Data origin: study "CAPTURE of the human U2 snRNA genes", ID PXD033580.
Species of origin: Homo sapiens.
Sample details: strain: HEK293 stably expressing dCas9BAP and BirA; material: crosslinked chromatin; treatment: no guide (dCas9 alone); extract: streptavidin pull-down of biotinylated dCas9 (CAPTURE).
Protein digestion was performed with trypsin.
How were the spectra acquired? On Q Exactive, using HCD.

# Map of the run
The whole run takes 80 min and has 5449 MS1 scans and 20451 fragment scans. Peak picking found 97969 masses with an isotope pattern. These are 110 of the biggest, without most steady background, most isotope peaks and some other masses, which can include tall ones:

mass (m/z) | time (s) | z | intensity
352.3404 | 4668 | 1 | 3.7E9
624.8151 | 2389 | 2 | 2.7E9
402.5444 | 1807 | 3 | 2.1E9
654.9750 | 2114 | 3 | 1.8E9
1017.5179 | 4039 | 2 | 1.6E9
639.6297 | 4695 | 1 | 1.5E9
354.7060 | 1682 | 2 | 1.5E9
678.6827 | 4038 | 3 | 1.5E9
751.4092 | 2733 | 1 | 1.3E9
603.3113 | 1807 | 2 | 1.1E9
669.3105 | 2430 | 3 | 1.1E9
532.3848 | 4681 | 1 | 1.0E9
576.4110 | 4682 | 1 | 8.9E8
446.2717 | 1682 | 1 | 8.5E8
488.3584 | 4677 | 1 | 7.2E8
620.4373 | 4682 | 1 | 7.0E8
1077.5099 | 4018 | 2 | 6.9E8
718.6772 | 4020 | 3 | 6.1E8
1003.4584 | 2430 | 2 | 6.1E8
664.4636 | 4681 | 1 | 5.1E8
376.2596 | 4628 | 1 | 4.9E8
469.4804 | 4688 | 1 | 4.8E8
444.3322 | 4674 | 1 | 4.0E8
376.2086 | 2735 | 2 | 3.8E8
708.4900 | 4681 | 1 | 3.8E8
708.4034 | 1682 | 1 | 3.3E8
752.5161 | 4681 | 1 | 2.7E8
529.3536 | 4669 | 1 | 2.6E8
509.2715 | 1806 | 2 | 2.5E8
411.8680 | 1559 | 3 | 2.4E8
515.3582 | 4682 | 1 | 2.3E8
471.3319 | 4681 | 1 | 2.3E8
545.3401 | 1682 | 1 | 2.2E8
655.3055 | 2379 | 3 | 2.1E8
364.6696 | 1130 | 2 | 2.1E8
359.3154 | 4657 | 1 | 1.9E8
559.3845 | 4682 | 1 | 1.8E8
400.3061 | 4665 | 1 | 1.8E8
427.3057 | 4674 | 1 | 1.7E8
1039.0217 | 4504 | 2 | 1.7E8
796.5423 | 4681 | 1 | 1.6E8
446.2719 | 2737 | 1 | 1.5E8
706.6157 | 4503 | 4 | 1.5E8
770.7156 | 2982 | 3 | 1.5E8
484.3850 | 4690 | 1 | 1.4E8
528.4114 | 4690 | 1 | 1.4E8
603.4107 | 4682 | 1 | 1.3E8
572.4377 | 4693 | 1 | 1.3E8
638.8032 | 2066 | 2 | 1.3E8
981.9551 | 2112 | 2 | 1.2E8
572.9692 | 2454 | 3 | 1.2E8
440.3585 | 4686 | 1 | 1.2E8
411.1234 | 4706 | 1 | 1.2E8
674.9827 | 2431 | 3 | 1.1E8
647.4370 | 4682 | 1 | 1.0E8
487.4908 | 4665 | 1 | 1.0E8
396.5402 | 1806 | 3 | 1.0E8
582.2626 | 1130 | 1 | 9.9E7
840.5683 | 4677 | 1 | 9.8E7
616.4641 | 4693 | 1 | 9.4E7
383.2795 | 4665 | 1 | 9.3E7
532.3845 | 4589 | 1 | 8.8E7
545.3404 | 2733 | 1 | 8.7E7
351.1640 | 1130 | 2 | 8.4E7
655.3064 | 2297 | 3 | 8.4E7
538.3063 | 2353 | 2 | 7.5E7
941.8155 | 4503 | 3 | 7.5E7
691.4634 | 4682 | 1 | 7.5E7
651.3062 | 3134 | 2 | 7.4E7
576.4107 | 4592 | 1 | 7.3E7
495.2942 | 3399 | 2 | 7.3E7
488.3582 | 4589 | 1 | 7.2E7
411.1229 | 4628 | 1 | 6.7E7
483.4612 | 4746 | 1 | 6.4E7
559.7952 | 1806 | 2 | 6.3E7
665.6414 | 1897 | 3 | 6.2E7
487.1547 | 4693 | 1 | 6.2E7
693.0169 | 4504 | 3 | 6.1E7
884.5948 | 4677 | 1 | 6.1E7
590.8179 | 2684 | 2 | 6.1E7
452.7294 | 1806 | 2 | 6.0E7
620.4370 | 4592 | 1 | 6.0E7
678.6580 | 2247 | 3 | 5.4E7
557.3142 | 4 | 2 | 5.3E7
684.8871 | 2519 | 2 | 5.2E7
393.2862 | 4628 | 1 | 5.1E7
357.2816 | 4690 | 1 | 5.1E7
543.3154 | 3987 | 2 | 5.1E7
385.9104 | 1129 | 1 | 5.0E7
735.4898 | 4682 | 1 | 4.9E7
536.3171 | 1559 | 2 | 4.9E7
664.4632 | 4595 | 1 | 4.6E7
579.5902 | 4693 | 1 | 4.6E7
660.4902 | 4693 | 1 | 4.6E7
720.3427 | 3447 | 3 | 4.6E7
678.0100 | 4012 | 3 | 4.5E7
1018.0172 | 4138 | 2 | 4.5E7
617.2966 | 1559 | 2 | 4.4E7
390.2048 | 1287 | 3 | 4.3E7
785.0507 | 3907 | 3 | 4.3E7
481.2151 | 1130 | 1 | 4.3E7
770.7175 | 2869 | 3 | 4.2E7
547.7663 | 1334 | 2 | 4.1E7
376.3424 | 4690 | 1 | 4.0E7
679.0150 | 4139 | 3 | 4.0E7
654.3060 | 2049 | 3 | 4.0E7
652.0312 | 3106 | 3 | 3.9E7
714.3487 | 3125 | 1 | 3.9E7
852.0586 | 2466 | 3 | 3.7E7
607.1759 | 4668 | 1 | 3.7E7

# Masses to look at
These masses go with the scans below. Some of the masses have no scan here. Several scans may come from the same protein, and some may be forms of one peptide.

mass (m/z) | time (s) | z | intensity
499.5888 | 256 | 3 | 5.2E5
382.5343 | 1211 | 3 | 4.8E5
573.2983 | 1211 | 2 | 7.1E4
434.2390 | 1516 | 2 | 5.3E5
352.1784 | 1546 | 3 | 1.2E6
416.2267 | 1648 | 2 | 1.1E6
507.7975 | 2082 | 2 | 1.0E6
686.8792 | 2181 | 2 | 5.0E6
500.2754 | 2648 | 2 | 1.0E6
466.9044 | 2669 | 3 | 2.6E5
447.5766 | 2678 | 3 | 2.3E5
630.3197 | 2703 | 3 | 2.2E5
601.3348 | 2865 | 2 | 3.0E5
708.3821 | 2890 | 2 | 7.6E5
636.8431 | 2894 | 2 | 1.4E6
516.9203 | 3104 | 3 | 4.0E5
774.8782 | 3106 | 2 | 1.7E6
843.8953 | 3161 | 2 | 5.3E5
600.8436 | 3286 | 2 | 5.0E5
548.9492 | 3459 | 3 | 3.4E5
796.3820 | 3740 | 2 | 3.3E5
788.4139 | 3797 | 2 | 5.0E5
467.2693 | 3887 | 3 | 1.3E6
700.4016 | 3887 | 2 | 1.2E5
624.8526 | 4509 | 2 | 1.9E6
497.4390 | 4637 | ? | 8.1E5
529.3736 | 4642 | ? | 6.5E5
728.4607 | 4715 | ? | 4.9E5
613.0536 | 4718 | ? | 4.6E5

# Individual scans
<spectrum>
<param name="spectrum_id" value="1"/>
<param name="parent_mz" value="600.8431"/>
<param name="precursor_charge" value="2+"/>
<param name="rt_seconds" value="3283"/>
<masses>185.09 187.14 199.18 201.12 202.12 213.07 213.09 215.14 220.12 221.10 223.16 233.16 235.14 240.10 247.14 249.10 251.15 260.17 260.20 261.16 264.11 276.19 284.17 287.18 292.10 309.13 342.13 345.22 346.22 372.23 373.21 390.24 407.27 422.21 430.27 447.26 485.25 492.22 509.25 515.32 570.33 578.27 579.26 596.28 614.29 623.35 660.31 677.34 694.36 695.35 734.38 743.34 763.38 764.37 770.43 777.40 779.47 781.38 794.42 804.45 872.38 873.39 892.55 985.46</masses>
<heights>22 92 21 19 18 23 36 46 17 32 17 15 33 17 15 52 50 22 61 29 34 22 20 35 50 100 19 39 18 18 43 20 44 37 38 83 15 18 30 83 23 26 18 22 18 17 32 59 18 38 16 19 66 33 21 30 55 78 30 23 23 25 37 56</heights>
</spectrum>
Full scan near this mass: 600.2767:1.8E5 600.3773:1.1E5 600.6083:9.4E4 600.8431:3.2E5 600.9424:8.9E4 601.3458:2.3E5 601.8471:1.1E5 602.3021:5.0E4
Explained peaks: y2+ +IK (260.20); y3+ +F (407.27); y7+ (779.47); y7++ (390.24); y8+ +L (892.55); b2+ +[Carbamyl]-QH (309.13); b3+ +L (422.21); b4+ +S (509.25); b5+ +S (596.28); b6+ +V (695.35); b7+ +V (794.42); b2-NH3+ (292.10); b4-NH3+ (492.22); b5-H2O+ (578.27); b5-NH3+ (579.26); b6-H2O+ (677.34); b7-NH3+ (777.40); int(VVF) (346.22); int(SSVV) (373.21)
Candidate sequences:
- [Carbamyl]-QHLSSVVFIK - 0.90
Source protein: Eukaryotic translation elongation factor 1 epsilon-1 (EEF1E1, O43324)

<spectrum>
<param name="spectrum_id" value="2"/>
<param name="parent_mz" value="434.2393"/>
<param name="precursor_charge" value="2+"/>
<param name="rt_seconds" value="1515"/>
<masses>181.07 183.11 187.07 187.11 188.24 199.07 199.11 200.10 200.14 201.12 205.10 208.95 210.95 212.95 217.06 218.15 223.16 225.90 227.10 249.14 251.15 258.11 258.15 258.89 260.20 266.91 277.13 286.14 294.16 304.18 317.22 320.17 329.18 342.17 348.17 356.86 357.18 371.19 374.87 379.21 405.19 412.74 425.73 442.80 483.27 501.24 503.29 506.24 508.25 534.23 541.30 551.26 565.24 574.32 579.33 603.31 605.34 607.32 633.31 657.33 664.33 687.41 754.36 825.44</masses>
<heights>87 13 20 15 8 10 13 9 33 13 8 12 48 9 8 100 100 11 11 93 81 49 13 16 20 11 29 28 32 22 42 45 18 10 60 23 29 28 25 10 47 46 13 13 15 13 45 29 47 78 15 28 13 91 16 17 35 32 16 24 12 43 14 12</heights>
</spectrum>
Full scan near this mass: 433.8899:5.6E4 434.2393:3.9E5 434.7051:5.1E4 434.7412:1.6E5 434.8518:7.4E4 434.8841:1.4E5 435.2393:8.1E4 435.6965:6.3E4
Explained peaks: y2+ +AK (218.15); y3+ +V (317.22); y5+ +GE (503.29); y6+ +A (574.32); y7+ +L (687.41); b1+ +[Carbamyl]-H (181.07); b2+ +L (294.16); b5+ +AGE (551.26); y2-H2O+ (200.14); y2-NH3+ (201.12); precursor-NH3++ (425.73); int(AGE) (258.11); int(GEV) (286.14); int(AGEV) (357.18); int(LAGE) (371.19)
Candidate sequences:
- [Carbamyl]-HLAGEVAK - 0.90
Source protein: 26S proteasome non-ATPase regulatory subunit 2 (PSMD2, Q13200)

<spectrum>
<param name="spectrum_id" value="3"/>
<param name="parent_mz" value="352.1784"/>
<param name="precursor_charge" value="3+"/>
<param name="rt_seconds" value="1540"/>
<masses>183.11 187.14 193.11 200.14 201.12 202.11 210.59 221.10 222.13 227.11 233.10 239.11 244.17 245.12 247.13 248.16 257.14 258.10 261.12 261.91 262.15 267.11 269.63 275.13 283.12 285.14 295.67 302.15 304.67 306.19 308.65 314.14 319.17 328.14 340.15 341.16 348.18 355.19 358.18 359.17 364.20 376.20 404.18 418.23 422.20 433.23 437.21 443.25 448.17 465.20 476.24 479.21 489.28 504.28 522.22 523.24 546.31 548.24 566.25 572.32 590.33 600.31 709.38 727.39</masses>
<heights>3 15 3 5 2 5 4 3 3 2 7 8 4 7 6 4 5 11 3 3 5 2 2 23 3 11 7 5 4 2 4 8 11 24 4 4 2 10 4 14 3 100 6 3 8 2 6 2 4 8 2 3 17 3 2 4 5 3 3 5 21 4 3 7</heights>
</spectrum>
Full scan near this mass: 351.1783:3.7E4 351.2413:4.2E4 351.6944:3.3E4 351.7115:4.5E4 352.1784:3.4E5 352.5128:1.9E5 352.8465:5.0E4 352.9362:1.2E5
Explained peaks: y2+ +SR (262.15); y3+ +G (319.17); y4+ +G (376.20); y5+ +I (489.28); y6+ +T (590.33); y6++ (295.67); y7+ +H (727.39); y7++ (364.20); b2+ +[Carbamyl]-FH (328.14); b3+ +H (465.20); b3++ (233.10); b4+ +T (566.25); y2-NH3+ (245.12); y3-NH3+ (302.15); y4-H2O+ (358.18); y4-NH3+ (359.17); y6-H2O+ (572.32); y7-H2O+ (709.38); y7-H2O++ (355.19); b4-H2O+ (548.24); a3+ (437.21); int(HT-H2O) (221.10); int(HT) (239.11); int(HH-CO) (247.13); int(HH) (275.13)
Candidate sequences:
- [Carbamyl]-FHHTIGGSR - 0.85
- something unlisted - 0.15
Source protein: Large ribosomal subunit protein eL15 (RPL15, P61313)

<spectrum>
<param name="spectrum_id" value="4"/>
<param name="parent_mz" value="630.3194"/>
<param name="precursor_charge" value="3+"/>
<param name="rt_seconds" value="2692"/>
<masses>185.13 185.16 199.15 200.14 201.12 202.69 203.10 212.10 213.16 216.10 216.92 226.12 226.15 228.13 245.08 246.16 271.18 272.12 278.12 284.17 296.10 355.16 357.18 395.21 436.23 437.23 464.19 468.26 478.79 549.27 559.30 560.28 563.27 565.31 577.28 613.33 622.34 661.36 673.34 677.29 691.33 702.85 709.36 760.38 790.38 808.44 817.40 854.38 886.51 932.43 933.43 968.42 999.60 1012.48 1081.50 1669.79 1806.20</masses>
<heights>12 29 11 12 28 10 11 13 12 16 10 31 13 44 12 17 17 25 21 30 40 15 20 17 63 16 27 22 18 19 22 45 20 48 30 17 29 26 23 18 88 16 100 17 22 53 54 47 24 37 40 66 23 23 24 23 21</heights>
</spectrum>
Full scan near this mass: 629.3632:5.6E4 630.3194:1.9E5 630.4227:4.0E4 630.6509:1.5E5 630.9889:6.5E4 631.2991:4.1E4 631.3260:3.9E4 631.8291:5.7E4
Explained peaks: y2+ +HK (284.17); y4+ +PS (468.26); y5+ +P (565.31); y6+ +G (622.34); y7+ +S (709.36); y8+ +V (808.44); b2+ +[Carbamyl]-DH (296.10); b4+ +PA (464.19); b5+ +L (577.28); b6+ +N (691.33); b7+ +Y (854.38); b8+ +N (968.42); b9+ +I (1081.50); y4-NH3++ (226.12); int(AL) (185.13); int(IV-CO) (185.16); int(LN-CO) (200.14); int(IV) (213.16); int(LN) (228.13); int(NY) (278.12)
Candidate sequences:
- [Carbamyl]-DHPALNYNIVSGPPSHK - 0.80
- something unlisted - 0.20
Source protein: Serine palmitoyltransferase 1 (SPTLC1, O15269), if the peptide is right

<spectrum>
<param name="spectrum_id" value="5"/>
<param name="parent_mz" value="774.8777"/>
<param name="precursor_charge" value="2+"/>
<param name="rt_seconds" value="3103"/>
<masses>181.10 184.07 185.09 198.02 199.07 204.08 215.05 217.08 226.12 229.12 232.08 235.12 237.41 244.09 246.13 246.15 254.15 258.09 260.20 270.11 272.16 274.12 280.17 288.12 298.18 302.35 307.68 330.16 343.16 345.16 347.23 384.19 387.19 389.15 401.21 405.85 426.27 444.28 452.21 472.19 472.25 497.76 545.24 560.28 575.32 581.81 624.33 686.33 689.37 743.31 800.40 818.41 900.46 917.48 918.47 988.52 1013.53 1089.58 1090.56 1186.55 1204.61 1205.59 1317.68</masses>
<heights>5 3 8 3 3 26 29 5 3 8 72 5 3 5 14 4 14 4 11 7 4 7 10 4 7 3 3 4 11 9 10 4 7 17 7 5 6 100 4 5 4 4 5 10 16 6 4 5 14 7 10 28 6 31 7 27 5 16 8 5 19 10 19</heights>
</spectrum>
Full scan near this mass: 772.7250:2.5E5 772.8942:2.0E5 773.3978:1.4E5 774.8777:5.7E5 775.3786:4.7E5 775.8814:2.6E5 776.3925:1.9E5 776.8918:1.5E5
Explained peaks: y2+ +LK (260.20); y3+ +S (347.23); y4+ +P (444.28); y5+ +M (575.32); y6+ +N (689.37); y7+ +E (818.41); y8+ +V (917.48); y9+ +A (988.52); y10+ +T (1089.58); y11+ +D (1204.61); y12+ +L (1317.68); b2+ +AC[Carbamidomethyl] (232.08); b3+ +L (345.16); y4-H2O+ (426.27); y7-H2O+ (800.40); y8-NH3+ (900.46); a2+ (204.08); int(PS) (185.09); int(DT-H2O) (199.07); int(DT) (217.08); int(LD) (229.12); int(EN) (244.09); int(C[Carbamidomethyl]L-CO) (246.13); int(TAV-H2O) (254.15); int(DTA-H2O) (270.11); int(TAV) (272.16); int(C[Carbamidomethyl]L) (274.12); int(PSL-H2O) (280.17); int(DTA) (288.12); int(PSL) (298.18); int(VEN) (343.16); int(DTAV) (387.19); int(C[Carbamidomethyl]LD) (389.15); int(LDTA) (401.21); int(ENMP) (472.19)
Candidate sequences:
- AC[Carbamidomethyl]LDTAVENMPSLK - 0.99
Source protein: Fatty acid synthase (FASN, P49327)

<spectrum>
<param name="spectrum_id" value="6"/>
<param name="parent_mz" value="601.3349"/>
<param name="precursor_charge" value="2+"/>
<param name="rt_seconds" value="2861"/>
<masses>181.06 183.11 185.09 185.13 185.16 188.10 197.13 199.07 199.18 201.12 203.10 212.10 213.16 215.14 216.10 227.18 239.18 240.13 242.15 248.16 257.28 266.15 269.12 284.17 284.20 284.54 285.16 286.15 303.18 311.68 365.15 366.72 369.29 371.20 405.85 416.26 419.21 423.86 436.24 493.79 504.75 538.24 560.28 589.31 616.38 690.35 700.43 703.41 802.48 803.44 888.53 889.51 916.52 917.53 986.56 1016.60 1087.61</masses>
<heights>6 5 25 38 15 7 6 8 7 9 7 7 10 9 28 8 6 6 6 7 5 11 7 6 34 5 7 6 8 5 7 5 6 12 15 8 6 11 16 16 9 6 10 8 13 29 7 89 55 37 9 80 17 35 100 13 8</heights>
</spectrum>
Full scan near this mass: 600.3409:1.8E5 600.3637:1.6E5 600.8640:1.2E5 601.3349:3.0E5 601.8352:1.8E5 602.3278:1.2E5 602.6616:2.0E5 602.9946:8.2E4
Explained peaks: y2+ +QR (303.18); y3+ +L (416.26); y5+ +SL (616.38); y6+ +S (703.41); y7+ +V (802.48); y8+ +S (889.51); y9+ +P (986.56); y9++ (493.79); b2+ +TN (216.10); y2-NH3+ (286.15); b2-NH3+ (199.07); a2+ (188.10); a3+ (285.16); int(SL-H2O) (183.11); int(PS) (185.09); int(LL-CO) (199.18); int(SL) (201.12); int(NP) (212.10); int(LL) (227.18); int(LQ) (242.15)
Candidate sequences:
- TNPSVSSLLQR - 0.99
Source protein: Gem-associated protein 4 (GEMIN4, P57678)
Probably mixed in: LAVLITNSNVR, charge 2, m/z 600.36; its peaks: b2+ (185.13); b3+ (284.20); y5+ (589.31); y6+ (690.35); y7+ (803.44); y8+ (916.52)

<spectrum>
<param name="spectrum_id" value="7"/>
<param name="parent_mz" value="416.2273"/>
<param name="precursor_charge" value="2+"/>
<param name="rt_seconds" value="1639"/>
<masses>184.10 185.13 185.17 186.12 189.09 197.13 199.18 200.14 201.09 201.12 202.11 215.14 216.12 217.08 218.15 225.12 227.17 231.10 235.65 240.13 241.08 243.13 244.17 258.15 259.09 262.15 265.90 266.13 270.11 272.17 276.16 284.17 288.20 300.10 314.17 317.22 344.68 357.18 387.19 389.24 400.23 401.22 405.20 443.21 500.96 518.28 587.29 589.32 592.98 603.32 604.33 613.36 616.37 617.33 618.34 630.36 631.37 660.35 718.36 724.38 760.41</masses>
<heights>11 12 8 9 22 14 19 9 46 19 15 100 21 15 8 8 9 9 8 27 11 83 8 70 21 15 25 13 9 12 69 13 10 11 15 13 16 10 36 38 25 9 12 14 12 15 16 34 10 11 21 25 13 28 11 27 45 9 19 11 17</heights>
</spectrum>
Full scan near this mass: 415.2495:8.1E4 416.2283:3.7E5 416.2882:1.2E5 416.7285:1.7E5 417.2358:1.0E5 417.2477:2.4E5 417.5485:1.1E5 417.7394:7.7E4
Explained peaks: y2+ +EK (276.16); y3+ +E (405.20); y4+ +L (518.28); y5+ +A (589.32); y6+ +E (718.36); b2+ +LE (243.13); b3+ +A (314.17); y2-H2O+ (258.15); y3-H2O+ (387.19); b2-H2O+ (225.12); a2+ (215.14); int(EALE) (443.21)
Candidate sequences:
- LEALEEK - 0.60
- AEEILEK - 0.15
- LEAELEK - 0.05
- something unlisted - 0.20
Different peptides fit this precursor.

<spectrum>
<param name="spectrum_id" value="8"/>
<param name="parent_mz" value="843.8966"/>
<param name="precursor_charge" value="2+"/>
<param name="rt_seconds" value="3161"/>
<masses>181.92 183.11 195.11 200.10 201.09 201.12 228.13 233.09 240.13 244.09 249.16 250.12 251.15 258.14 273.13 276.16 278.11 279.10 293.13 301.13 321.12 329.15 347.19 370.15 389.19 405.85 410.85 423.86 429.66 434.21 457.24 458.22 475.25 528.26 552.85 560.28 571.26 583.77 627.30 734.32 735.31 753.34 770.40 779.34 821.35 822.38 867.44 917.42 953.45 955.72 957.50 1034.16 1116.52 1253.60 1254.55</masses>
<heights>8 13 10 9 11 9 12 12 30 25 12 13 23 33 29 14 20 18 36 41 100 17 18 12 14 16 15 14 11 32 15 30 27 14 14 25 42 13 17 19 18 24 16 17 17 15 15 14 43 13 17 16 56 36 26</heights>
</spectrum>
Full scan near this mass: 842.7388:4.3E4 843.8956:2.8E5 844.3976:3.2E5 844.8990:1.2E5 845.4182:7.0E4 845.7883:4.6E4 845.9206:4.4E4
Explained peaks: y2+ +EK (276.16); y3+ +A (347.19); y4+ +Q (475.25); y6+ +YD (753.34); y8+ +SL (953.45); y9+ +Y (1116.52); y10+ +H (1253.60); y10++ (627.30); b2+ +[Carbamyl]-NY (321.12); b3+ +L (434.21); b4+ +H (571.26); b5+ +Y (734.32); b6+ +S (821.35); y2-H2O+ (258.14); y4-H2O+ (457.24); y4-NH3+ (458.22); b7-NH3+ (917.42); a2+ (293.13); int(SL-H2O) (183.11); int(QA) (200.10); int(AE) (201.09); int(SL) (201.12); int(DQ) (244.09); int(LH) (251.15); int(HY-CO) (273.13); int(YD) (279.10); int(HY) (301.13)
Candidate sequences:
- [Carbamyl]-NYLHYSLYDQAEK - 0.85
- something unlisted - 0.15
Source protein: 26S proteasome non-ATPase regulatory subunit 3 (PSMD3, O43242)

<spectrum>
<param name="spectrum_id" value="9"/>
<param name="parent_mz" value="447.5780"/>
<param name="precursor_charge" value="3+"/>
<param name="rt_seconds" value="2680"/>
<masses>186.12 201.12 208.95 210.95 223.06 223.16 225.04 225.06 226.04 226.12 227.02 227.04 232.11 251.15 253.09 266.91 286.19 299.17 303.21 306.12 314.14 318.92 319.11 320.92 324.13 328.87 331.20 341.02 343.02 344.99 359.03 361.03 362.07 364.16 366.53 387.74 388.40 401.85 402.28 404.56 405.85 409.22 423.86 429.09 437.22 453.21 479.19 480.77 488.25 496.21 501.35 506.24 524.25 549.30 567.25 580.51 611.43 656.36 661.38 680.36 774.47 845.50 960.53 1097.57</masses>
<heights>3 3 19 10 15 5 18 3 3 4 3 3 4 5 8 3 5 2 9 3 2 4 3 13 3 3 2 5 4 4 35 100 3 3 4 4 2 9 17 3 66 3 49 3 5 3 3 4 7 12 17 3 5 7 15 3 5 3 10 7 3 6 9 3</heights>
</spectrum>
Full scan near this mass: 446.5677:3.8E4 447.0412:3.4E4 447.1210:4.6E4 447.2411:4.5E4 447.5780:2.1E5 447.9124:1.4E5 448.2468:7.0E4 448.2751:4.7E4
Explained peaks: y2+ +KR (303.21); y3+ +V (402.28); y4+ +V (501.35); y5+ +C[Carbamidomethyl] (661.38); y5++ (331.20); y6+ +L (774.47); y6++ (387.74); y7+ +A (845.50); y8+ +D (960.53); y8++ (480.77); y9+ +H (1097.57); y9++ (549.30); y9+++ (366.53); b4+ (496.21); b5+ +A (567.25); y2-NH3+ (286.19); b2-H2O+ (226.12); int(HDA) (324.13); int(LHDA) (437.22)
Candidate sequences:
- [Carbamyl]-SLHDALC[Carbamidomethyl]VVKR - 0.80
- something unlisted - 0.20
Source protein: T-complex protein 1 subunit alpha (TCP1, P17987), if the peptide is right

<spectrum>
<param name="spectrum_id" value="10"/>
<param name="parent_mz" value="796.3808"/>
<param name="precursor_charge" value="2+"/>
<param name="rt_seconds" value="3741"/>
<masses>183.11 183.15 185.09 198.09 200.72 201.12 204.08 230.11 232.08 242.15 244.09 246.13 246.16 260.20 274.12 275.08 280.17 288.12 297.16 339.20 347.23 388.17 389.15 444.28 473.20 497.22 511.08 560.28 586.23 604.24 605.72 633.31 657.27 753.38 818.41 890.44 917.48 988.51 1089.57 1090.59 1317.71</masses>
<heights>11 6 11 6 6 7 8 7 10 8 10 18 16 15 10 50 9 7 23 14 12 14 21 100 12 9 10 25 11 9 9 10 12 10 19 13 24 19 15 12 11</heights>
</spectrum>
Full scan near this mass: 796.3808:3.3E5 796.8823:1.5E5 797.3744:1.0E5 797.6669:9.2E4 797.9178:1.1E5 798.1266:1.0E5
Against scan 5, this peptide measures about 43.01 Da heavier. Shared peaks include that scan's y2+, y3+, y4+, y7+, y8+, y9+ and y10+. Shifted by that mass: that scan's b2+ to 275.08, b3+ to 388.17.
Explained peaks: y2+ +LK (260.20); y3+ +S (347.23); y4+ +P (444.28); y7+ +ENM (818.41); y8+ +V (917.48); y9+ +A (988.51); y10+ +T (1089.57); b2+ +[Carbamyl]-AC[Carbamidomethyl] (275.08); b3+ +L (388.17); b5+ +DT (604.24); b5-H2O+ (586.23); b6-H2O+ (657.27); int(SL-H2O) (183.11); int(PS) (185.09); int(SL) (201.12); int(EN) (244.09); int(C[Carbamidomethyl]L-CO) (246.13); int(C[Carbamidomethyl]L) (274.12); int(C[Carbamidomethyl]LD) (389.15)
Candidate sequences:
- [Carbamyl]-AC[Carbamidomethyl]LDTAVENMPSLK - 0.90
Source protein: Fatty acid synthase (FASN, P49327)

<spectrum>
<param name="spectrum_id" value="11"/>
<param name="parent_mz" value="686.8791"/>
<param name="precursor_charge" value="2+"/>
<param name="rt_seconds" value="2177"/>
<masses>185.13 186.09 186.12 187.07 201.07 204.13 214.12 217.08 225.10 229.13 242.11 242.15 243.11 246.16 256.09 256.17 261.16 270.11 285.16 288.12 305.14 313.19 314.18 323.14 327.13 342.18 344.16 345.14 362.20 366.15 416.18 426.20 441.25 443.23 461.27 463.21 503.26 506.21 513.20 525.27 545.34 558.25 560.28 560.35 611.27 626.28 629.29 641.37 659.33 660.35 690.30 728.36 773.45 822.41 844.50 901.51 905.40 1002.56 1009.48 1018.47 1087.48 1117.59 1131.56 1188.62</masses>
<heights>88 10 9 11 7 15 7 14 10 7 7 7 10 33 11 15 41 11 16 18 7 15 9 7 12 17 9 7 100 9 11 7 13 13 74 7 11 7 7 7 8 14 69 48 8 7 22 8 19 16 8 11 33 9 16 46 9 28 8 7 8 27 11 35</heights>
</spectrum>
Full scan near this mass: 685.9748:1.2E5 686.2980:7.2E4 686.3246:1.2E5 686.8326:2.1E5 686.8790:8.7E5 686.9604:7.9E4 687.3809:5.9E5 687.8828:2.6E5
Explained peaks: y2+ +GK (204.13); y3+ +G (261.16); y4+ +T (362.20); y5+ +V (461.27); y6+ +V (560.35); y8+ +NV (773.45); y9+ +A (844.50); y10+ +G (901.51); y11+ +T (1002.56); y12+ +D (1117.59); y13+ +A (1188.62); b2+ +AI (185.13); b3+ +A (256.17); y2-H2O+ (186.12); int(AN) (186.09); int(AD) (187.07); int(NV) (214.12); int(DT) (217.08); int(GAN) (243.11); int(ADT-H2O) (270.11); int(ANV) (285.16); int(ADT) (288.12); int(NVV) (313.19); int(GANV) (342.18); int(TGAN) (344.16); int(ADTG) (345.14)
Candidate sequences:
- AIADTGANVVVTGGK - 0.99
Source protein: T-complex protein 1 subunit theta (CCT8, P50990)

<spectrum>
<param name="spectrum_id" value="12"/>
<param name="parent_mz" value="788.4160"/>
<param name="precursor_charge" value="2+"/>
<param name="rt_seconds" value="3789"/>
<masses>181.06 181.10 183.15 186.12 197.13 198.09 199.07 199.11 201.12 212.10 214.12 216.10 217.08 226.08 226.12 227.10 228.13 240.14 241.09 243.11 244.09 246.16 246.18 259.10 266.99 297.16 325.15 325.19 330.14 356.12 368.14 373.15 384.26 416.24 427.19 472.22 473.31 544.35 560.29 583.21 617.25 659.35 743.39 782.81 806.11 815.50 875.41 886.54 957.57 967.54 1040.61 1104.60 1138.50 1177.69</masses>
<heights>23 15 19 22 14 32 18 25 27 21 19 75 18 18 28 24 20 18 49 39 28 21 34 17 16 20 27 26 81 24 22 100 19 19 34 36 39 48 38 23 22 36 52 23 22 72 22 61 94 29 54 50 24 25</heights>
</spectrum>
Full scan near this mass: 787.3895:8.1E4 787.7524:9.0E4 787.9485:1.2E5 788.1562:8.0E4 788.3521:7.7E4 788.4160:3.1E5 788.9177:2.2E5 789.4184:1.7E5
Explained peaks: y2+ +VK (246.18); y4+ +NI (473.31); y5+ +A (544.35); y8+ +ASI (815.50); y9+ +A (886.54); y10+ +A (957.57); y11+ +M[Oxidation] (1104.60); y13++ +NV (659.35); b2+ +[Carbamyl]-SQ (259.10); b3+ +N (373.15); b4+ +V (472.22); y11-CH4SO+ (1040.61); b2-H2O+ (241.09); b3-NH3+ (356.12)
Candidate sequences:
- [Carbamyl]-SQNVM[Oxidation]AAASIANIVK - 0.80
- something unlisted - 0.20
Source protein: T-complex protein 1 subunit alpha (TCP1, P17987), if the peptide is right

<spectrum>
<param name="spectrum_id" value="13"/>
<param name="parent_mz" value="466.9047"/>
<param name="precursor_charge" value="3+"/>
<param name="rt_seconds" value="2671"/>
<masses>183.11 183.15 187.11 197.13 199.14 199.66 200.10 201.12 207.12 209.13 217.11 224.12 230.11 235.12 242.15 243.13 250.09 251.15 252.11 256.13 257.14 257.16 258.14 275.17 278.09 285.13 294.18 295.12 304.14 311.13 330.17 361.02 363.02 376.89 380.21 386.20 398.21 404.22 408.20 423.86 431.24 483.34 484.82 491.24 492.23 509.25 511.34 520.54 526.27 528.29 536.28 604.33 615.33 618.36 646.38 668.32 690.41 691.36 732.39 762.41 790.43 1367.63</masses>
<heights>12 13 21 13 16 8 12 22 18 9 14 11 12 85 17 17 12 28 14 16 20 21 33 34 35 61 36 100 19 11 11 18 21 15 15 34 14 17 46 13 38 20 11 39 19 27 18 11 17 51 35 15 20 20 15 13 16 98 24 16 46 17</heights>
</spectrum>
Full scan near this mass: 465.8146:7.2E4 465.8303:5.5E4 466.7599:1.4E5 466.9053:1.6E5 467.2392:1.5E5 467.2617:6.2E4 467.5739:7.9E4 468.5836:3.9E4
Explained peaks: y2+ +FK (294.18); y3+ +H (431.24); y4+ +P (528.29); y5+ +S (615.33); b2+ +[Carbamyl]-NH (295.12); b3+ +L (408.20); b4+ +T (509.25); b2-NH3+ (278.09); b4-H2O+ (491.24); a3+ (380.21)
Candidate sequences:
- [Carbamyl]-NHLTQFSPHFK - 0.85
- something unlisted - 0.15
Source protein: Glycogen debranching enzyme (AGL, P35573)

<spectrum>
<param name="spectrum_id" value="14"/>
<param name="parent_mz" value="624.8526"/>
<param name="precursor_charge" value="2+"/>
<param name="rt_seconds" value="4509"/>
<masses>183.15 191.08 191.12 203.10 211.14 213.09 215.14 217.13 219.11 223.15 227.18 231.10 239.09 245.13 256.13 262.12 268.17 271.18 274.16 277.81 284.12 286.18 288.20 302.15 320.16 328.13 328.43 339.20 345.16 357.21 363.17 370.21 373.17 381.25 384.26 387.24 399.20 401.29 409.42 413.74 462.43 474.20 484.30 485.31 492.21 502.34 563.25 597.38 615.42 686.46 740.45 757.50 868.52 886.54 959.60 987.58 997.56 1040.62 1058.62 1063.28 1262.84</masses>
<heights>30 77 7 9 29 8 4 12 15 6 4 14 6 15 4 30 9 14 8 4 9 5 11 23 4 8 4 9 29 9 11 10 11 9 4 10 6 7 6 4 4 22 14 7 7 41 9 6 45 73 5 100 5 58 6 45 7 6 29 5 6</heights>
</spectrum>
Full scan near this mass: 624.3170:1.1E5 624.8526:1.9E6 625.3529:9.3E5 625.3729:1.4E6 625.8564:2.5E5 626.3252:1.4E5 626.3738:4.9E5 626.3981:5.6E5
Explained peaks: y2+ +LR (288.20); y3+ +I (401.29); y4+ +T (502.34); y5+ +I (615.42); y6+ +A (686.46); y7+ +A (757.50); y8+ +E (886.54); y9+ +T (987.58); y10+ +A (1058.62); b1+ +[Carbamyl]-F (191.08); b2+ +A (262.12); b3+ +T (363.17); b4+ +E (492.21); b5+ +A (563.25); y2-NH3+ (271.18); y3-NH3+ (384.26); y4-NH3+ (485.31); y10-H2O+ (1040.62); b3-H2O+ (345.16); b4-H2O+ (474.20); int(TE-CO) (203.10); int(TE-H2O) (213.09); int(IT) (215.14); int(IL) (227.18); int(TE) (231.10); int(AIT-H2O) (268.17); int(AIT) (286.18); int(AAIT) (357.21); int(ATEA) (373.17)
Candidate sequences:
- [Carbamyl]-FATEAAITILR - 0.90
Source protein: T-complex protein 1 subunit alpha (TCP1, P17987)

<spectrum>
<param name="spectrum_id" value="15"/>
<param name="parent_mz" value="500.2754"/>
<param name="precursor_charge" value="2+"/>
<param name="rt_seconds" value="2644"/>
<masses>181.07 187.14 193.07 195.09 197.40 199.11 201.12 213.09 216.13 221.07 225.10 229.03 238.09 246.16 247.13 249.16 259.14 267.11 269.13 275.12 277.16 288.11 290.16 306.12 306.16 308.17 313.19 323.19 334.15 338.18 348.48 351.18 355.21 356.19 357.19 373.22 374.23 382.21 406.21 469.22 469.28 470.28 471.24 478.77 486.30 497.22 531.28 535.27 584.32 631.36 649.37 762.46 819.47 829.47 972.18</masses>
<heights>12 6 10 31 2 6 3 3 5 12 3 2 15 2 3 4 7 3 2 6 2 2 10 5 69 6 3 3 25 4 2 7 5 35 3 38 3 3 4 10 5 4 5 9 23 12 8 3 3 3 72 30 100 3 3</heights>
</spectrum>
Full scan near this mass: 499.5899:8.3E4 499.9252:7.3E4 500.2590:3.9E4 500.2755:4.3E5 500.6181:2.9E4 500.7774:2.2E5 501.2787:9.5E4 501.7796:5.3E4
Explained peaks: y3+ +PTR (373.22); y4+ +L (486.30); y5+ +Y (649.37); y6+ +L (762.46); y7+ +G (819.47); b1+ +[Carbamyl]-H (181.07); b2+ +G (238.09); b3+ +L (351.18); y2-NH3+ (259.14); y3-H2O+ (355.21); y3-NH3+ (356.19); y4-NH3+ (469.28); y5-H2O+ (631.36); a3+ (323.19); int(PT) (199.11); int(LY-CO) (249.16); int(LY) (277.16)
Candidate sequences:
- [Carbamyl]-HGLYLPTR - 0.90
Source protein: Fatty acid synthase (FASN, P49327)

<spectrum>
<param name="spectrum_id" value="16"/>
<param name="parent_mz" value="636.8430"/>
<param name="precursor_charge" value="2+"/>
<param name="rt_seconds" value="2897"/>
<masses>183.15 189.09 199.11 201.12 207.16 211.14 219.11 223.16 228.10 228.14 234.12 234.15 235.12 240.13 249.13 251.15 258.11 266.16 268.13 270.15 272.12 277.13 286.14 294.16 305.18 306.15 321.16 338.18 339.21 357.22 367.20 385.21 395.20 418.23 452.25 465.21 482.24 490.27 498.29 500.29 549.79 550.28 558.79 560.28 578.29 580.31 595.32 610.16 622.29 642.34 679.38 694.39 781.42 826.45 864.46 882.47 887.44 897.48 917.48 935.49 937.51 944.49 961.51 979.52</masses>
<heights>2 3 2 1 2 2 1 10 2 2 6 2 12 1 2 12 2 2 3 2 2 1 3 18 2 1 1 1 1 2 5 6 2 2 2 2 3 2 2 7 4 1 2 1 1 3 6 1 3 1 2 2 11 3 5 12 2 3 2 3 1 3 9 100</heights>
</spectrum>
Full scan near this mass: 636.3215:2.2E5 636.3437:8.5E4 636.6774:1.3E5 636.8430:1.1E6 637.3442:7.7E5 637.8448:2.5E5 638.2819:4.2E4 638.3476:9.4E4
Explained peaks: y2+ +YR (338.18); y3+ +G (395.20); y4+ +S (482.24); y5+ +I (595.32); y6+ +V (694.39); y7+ +S (781.42); y8+ +T (882.47); y9+ +P (979.52); y9++ (490.27); y10++ +H (558.79); b2+ +[Carbamyl]-IH (294.16); b9+ (935.49); b10++ +Y (549.79); y2-NH3+ (321.16); y4-NH3+ (465.21); y5-NH3+ (578.29); y8-H2O+ (864.46); y9-H2O+ (961.51); y10-NH3++ (550.28); b9-H2O+ (917.48); a2+ (266.16); int(TS) (189.09); int(PT) (199.11); int(IS) (201.12); int(HP) (235.12); int(PTS-H2O) (268.13); int(PTS) (286.14); int(VISG) (357.22); int(PTSV) (385.21); int(PTSVI) (498.29)
Candidate sequences:
- [Carbamyl]-IHPTSVISGYR - 0.85
- something unlisted - 0.15
Source protein: T-complex protein 1 subunit alpha (TCP1, P17987)

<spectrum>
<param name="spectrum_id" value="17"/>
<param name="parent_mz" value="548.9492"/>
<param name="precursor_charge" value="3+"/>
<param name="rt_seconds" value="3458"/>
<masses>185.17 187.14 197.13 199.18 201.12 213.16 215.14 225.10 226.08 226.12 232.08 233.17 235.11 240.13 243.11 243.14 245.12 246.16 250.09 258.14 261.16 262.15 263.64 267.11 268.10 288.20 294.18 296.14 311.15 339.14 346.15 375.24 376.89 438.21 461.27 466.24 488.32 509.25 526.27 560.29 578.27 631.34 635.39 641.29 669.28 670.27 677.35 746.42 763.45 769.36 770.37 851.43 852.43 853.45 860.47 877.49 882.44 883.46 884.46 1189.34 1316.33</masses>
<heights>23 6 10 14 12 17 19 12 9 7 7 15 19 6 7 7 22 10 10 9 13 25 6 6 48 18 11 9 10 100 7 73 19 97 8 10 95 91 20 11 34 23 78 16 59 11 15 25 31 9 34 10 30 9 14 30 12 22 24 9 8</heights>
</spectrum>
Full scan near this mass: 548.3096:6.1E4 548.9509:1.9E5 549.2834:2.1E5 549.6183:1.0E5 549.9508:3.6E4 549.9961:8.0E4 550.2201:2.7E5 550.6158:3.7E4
Explained peaks: y2+ +SR (262.15); y3+ +I (375.24); y4+ +I (488.32); y5+ +F (635.39); y6+ +Q (763.45); y7+ +N (877.49); b2+ +[Carbamyl]-SH (268.10); b3+ +A (339.14); b4+ +V (438.21); b5+ +A (509.25); b6+ +C[Carbamidomethyl] (669.28); y2-NH3+ (245.12); y6-NH3+ (746.42); y7-NH3+ (860.47); y9-NH3++ (560.29); b2-H2O+ (250.09); a3+ (311.15); int(IS) (201.12); int(AC[Carbamidomethyl]) (232.08); int(FI-CO) (233.17); int(NQ) (243.11); int(FI) (261.16); int(FIIS) (461.27)
Candidate sequences:
- [Carbamyl]-SHAVAC[Carbamidomethyl]VNQFIISR - 0.90
Source protein: Transportin-1 (TNPO1, Q92973)

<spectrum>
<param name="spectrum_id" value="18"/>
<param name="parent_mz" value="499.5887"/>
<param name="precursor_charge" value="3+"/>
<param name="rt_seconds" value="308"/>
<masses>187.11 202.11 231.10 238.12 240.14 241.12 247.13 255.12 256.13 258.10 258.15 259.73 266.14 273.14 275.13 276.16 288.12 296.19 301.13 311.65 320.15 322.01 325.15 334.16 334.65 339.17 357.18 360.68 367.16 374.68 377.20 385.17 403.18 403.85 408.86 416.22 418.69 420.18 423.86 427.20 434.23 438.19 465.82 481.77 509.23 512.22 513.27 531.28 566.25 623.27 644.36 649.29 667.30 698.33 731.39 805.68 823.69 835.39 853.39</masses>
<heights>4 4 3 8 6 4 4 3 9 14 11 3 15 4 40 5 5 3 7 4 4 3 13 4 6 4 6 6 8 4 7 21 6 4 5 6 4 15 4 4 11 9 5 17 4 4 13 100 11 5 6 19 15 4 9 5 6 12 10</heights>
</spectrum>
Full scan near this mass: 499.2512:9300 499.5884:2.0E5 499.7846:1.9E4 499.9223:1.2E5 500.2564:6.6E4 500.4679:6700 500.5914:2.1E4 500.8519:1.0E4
Explained peaks: y2+ +EK (276.16); y5+ +TPG (531.28); y5++ (266.14); y6+ +L (644.36); b8+ (853.39); y2-H2O+ (258.15); y5-H2O+ (513.27); b8-H2O+ (835.39); int(TPG-H2O) (238.12); int(TPG) (256.13); int(TPGE) (385.17)
Candidate sequences:
- LSSTSVYDLTPGEK - 0.35
- LSSTSVYDLPTGEK - 0.25
- something unlisted - 0.40
The order of two neighbouring residues is in doubt.
Source protein: Bromodomain adjacent to zinc finger domain protein 1A (BAZ1A, Q9NRL2), if the peptide is right

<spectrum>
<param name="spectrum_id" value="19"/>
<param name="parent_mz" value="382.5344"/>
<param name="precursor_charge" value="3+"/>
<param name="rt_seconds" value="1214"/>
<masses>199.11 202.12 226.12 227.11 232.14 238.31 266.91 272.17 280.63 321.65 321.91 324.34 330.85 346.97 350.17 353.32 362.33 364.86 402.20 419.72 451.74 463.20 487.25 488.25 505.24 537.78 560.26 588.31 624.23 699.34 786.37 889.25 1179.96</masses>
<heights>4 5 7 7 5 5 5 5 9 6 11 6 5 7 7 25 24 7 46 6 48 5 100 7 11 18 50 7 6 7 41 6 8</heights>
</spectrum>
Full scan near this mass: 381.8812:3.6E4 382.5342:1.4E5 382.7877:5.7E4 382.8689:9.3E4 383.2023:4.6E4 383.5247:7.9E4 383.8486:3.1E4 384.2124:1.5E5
Explained peaks: y2+ +GR (232.14); y4+ +C[Carbamidomethyl]A (463.20); y5+ +P (560.26); y5++ (280.63); y7++ +SR (402.20); y8++ +V (451.74); y9++ +A (487.25); y10++ +T (537.78); y6-NH3+ (699.34); y6-NH3++ (350.17); y7-NH3+ (786.37); b3-H2O+ (226.12)
Candidate sequences:
- ATAVSRPC[Carbamidomethyl]AGR - 0.99
Source protein: Nucleoporin NDC1 (NDC1, Q9BTX1)

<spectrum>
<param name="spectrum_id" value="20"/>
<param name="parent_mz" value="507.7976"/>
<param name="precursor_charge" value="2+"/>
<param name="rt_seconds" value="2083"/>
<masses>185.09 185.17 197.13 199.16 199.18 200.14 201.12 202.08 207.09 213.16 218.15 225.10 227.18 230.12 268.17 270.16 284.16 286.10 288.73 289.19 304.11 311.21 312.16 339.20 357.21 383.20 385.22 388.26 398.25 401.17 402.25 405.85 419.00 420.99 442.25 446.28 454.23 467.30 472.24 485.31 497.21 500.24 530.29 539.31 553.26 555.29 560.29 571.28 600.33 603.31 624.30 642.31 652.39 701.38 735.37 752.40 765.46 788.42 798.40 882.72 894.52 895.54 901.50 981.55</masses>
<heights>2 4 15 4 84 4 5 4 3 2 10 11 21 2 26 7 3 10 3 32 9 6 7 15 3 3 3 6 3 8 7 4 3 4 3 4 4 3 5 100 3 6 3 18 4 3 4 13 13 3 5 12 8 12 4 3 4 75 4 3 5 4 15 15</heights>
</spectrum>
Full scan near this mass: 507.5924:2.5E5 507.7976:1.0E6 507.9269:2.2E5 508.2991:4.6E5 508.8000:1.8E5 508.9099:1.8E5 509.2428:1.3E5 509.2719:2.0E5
Explained peaks: y2+ +AK (218.15); y3+ +A (289.19); y4+ +V (388.26); y5+ +P (485.31); y6+ +D (600.33); y7+ +T (701.38); y8+ +S (788.42); y9+ +L (901.50); b2+ +LL (227.18); y2-H2O+ (200.14); y2-NH3+ (201.12); y9-H2O++ (442.25); a2+ (199.18); int(PV) (197.13); int(PVA) (268.17); int(STD-H2O) (286.10); int(STD) (304.11); int(DPV) (312.16); int(PVAA) (339.20); int(DPVA) (383.20); int(STDP) (401.17)
Candidate sequences:
- LLSTDPVAAK - 0.99
Source protein: AP-1 complex subunit beta-1 (AP1B1, Q10567)

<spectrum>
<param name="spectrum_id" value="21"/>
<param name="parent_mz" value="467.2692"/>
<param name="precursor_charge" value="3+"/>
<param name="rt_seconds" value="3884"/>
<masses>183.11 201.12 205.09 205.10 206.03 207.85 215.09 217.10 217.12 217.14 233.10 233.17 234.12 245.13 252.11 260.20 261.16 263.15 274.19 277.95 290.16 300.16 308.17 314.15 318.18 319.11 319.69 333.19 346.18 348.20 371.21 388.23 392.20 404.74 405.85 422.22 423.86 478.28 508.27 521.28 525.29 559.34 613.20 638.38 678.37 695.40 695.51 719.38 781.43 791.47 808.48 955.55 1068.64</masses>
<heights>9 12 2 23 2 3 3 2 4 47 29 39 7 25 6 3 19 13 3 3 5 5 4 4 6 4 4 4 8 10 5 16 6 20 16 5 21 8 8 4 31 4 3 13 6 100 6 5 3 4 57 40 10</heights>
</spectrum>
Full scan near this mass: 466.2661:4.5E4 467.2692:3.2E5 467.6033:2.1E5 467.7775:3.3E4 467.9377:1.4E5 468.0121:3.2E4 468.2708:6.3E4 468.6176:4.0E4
Explained peaks: y2+ +VR (274.19); y3+ +N (388.23); y4+ +H (525.29); y4++ (263.15); y5+ +L (638.38); y5++ (319.69); y6+ +G (695.40); y6++ (348.20); y7+ +L (808.48); y7++ (404.74); y8+ +F (955.55); y8++ (478.28); y9+ +L (1068.64); b2+ +VT (201.12); y3-NH3+ (371.21); y4-NH3+ (508.27); y6-NH3+ (678.37); b2-H2O+ (183.11); b3-H2O+ (314.15); int(TM-CO) (205.10); int(TM-H2O) (215.09); int(ML-CO) (217.14); int(TM) (233.10); int(LF-CO) (233.17); int(ML) (245.13); int(HN) (252.11); int(LF) (261.16); int(GLH) (308.17); int(FLG) (318.18); int(TML) (346.18); int(MLF) (392.20); int(GLHN) (422.22)
Candidate sequences:
- VTMLFLGLHNVR - 0.99
Source protein: Aspartate--tRNA ligase, cytoplasmic (DARS1, P14868)

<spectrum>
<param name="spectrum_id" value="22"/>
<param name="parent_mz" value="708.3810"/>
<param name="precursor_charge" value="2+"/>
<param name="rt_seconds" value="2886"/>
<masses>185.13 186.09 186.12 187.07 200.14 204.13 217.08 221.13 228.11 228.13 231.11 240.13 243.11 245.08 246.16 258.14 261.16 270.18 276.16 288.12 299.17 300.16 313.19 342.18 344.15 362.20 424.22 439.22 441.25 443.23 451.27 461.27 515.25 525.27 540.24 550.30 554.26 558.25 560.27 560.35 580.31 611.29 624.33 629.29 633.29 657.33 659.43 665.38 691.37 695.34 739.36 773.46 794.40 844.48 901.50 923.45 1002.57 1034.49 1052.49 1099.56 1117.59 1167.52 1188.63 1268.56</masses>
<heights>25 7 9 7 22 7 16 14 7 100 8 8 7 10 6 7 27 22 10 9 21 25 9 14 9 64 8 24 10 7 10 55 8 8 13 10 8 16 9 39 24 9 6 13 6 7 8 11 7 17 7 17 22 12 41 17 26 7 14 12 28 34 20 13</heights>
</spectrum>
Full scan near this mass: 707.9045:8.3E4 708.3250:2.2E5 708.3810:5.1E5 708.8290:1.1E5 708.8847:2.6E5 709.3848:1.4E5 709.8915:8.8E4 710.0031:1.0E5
Compared with scan 11, the neutral mass is about 43.00 Da heavier. Shared peaks include scan 11's y5+, y6+, y8+, y9+, y10+, y11+, y12+ and y13+. Moved by the same mass: that scan's b2+ to 228.13, b3+ to 299.17.
Explained peaks: y2+ +GK (204.13); y3+ +G (261.16); y4+ +T (362.20); y5+ +V (461.27); y6+ +V (560.35); y8+ +NV (773.46); y9+ +A (844.48); y10+ +G (901.50); y10++ (451.27); y11+ +T (1002.57); y12+ +D (1117.59); y13+ +A (1188.63); b2+ +[Carbamyl]-AI (228.13); b3+ +A (299.17); b5+ +DT (515.25); y2-H2O+ (186.12); y12-H2O+ (1099.56); y12-H2O++ (550.30); b6-H2O+ (554.26); a2+ (200.14); int(IA) (185.13); int(AN) (186.09); int(AD) (187.07); int(DT) (217.08); int(VTG-H2O) (240.13); int(GAN) (243.11); int(VTG) (258.14); int(ADT) (288.12); int(IAD) (300.16); int(NVV) (313.19); int(GANV) (342.18)
Candidate sequences:
- [Carbamyl]-AIADTGANVVVTGGK - 0.80
- something unlisted - 0.20
Source protein: T-complex protein 1 subunit theta (CCT8, P50990), if the peptide is right

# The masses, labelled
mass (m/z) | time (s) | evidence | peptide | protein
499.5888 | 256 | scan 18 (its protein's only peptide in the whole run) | LSSTSVYDLTPGEK (only a guess) | BAZ1A, if the peptide is right (rests on one peptide)
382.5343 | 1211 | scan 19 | ATAVSRPC[Carbamidomethyl]AGR | NDC1
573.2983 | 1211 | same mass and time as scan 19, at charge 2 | ATAVSRPC[Carbamidomethyl]AGR | NDC1
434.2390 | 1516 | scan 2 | [Carbamyl]-HLAGEVAK | PSMD2
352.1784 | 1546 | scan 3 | [Carbamyl]-FHHTIGGSR | RPL15
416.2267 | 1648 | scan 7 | LEALEEK (uncertain) | -
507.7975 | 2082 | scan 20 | LLSTDPVAAK | AP1B1
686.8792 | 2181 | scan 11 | AIADTGANVVVTGGK | CCT8
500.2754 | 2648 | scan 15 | [Carbamyl]-HGLYLPTR | FASN
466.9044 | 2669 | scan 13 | [Carbamyl]-NHLTQFSPHFK | AGL
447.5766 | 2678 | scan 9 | [Carbamyl]-SLHDALC[Carbamidomethyl]VVKR (uncertain) | TCP1, if the peptide is right
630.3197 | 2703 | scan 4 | [Carbamyl]-DHPALNYNIVSGPPSHK (uncertain) | SPTLC1, if the peptide is right
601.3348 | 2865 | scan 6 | TNPSVSSLLQR | GEMIN4
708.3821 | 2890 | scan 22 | [Carbamyl]-AIADTGANVVVTGGK (uncertain) | CCT8, if the peptide is right
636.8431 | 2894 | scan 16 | [Carbamyl]-IHPTSVISGYR | TCP1
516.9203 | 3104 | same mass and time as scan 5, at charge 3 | AC[Carbamidomethyl]LDTAVENMPSLK | FASN
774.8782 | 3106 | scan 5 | AC[Carbamidomethyl]LDTAVENMPSLK | FASN
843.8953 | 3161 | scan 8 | [Carbamyl]-NYLHYSLYDQAEK | PSMD3
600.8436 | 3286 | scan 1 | [Carbamyl]-QHLSSVVFIK | EEF1E1
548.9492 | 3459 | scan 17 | [Carbamyl]-SHAVAC[Carbamidomethyl]VNQFIISR | TNPO1
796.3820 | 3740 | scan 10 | [Carbamyl]-AC[Carbamidomethyl]LDTAVENMPSLK | FASN
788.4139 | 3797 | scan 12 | [Carbamyl]-SQNVM[Oxidation]AAASIANIVK (uncertain) | TCP1, if the peptide is right
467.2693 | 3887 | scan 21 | VTMLFLGLHNVR | DARS1
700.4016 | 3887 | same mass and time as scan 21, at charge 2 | VTMLFLGLHNVR | DARS1
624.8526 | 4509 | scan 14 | [Carbamyl]-FATEAAITILR | TCP1
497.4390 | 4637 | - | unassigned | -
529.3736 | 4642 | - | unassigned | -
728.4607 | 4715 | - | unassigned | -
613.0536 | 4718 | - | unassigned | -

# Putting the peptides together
- Scans 5, 10 and 15: 2 peptides of Fatty acid synthase (FASN, P49327). These scans cover residues 1044-1051 and 1226-1239 of its 2511 residues.
- Scans 14 and 16: 2 peptides of T-complex protein 1 subunit alpha (TCP1, P17987). These scans cover residues 112-122 and 516-526 of its 556 residues. Scans 9 and 12 may belong here too.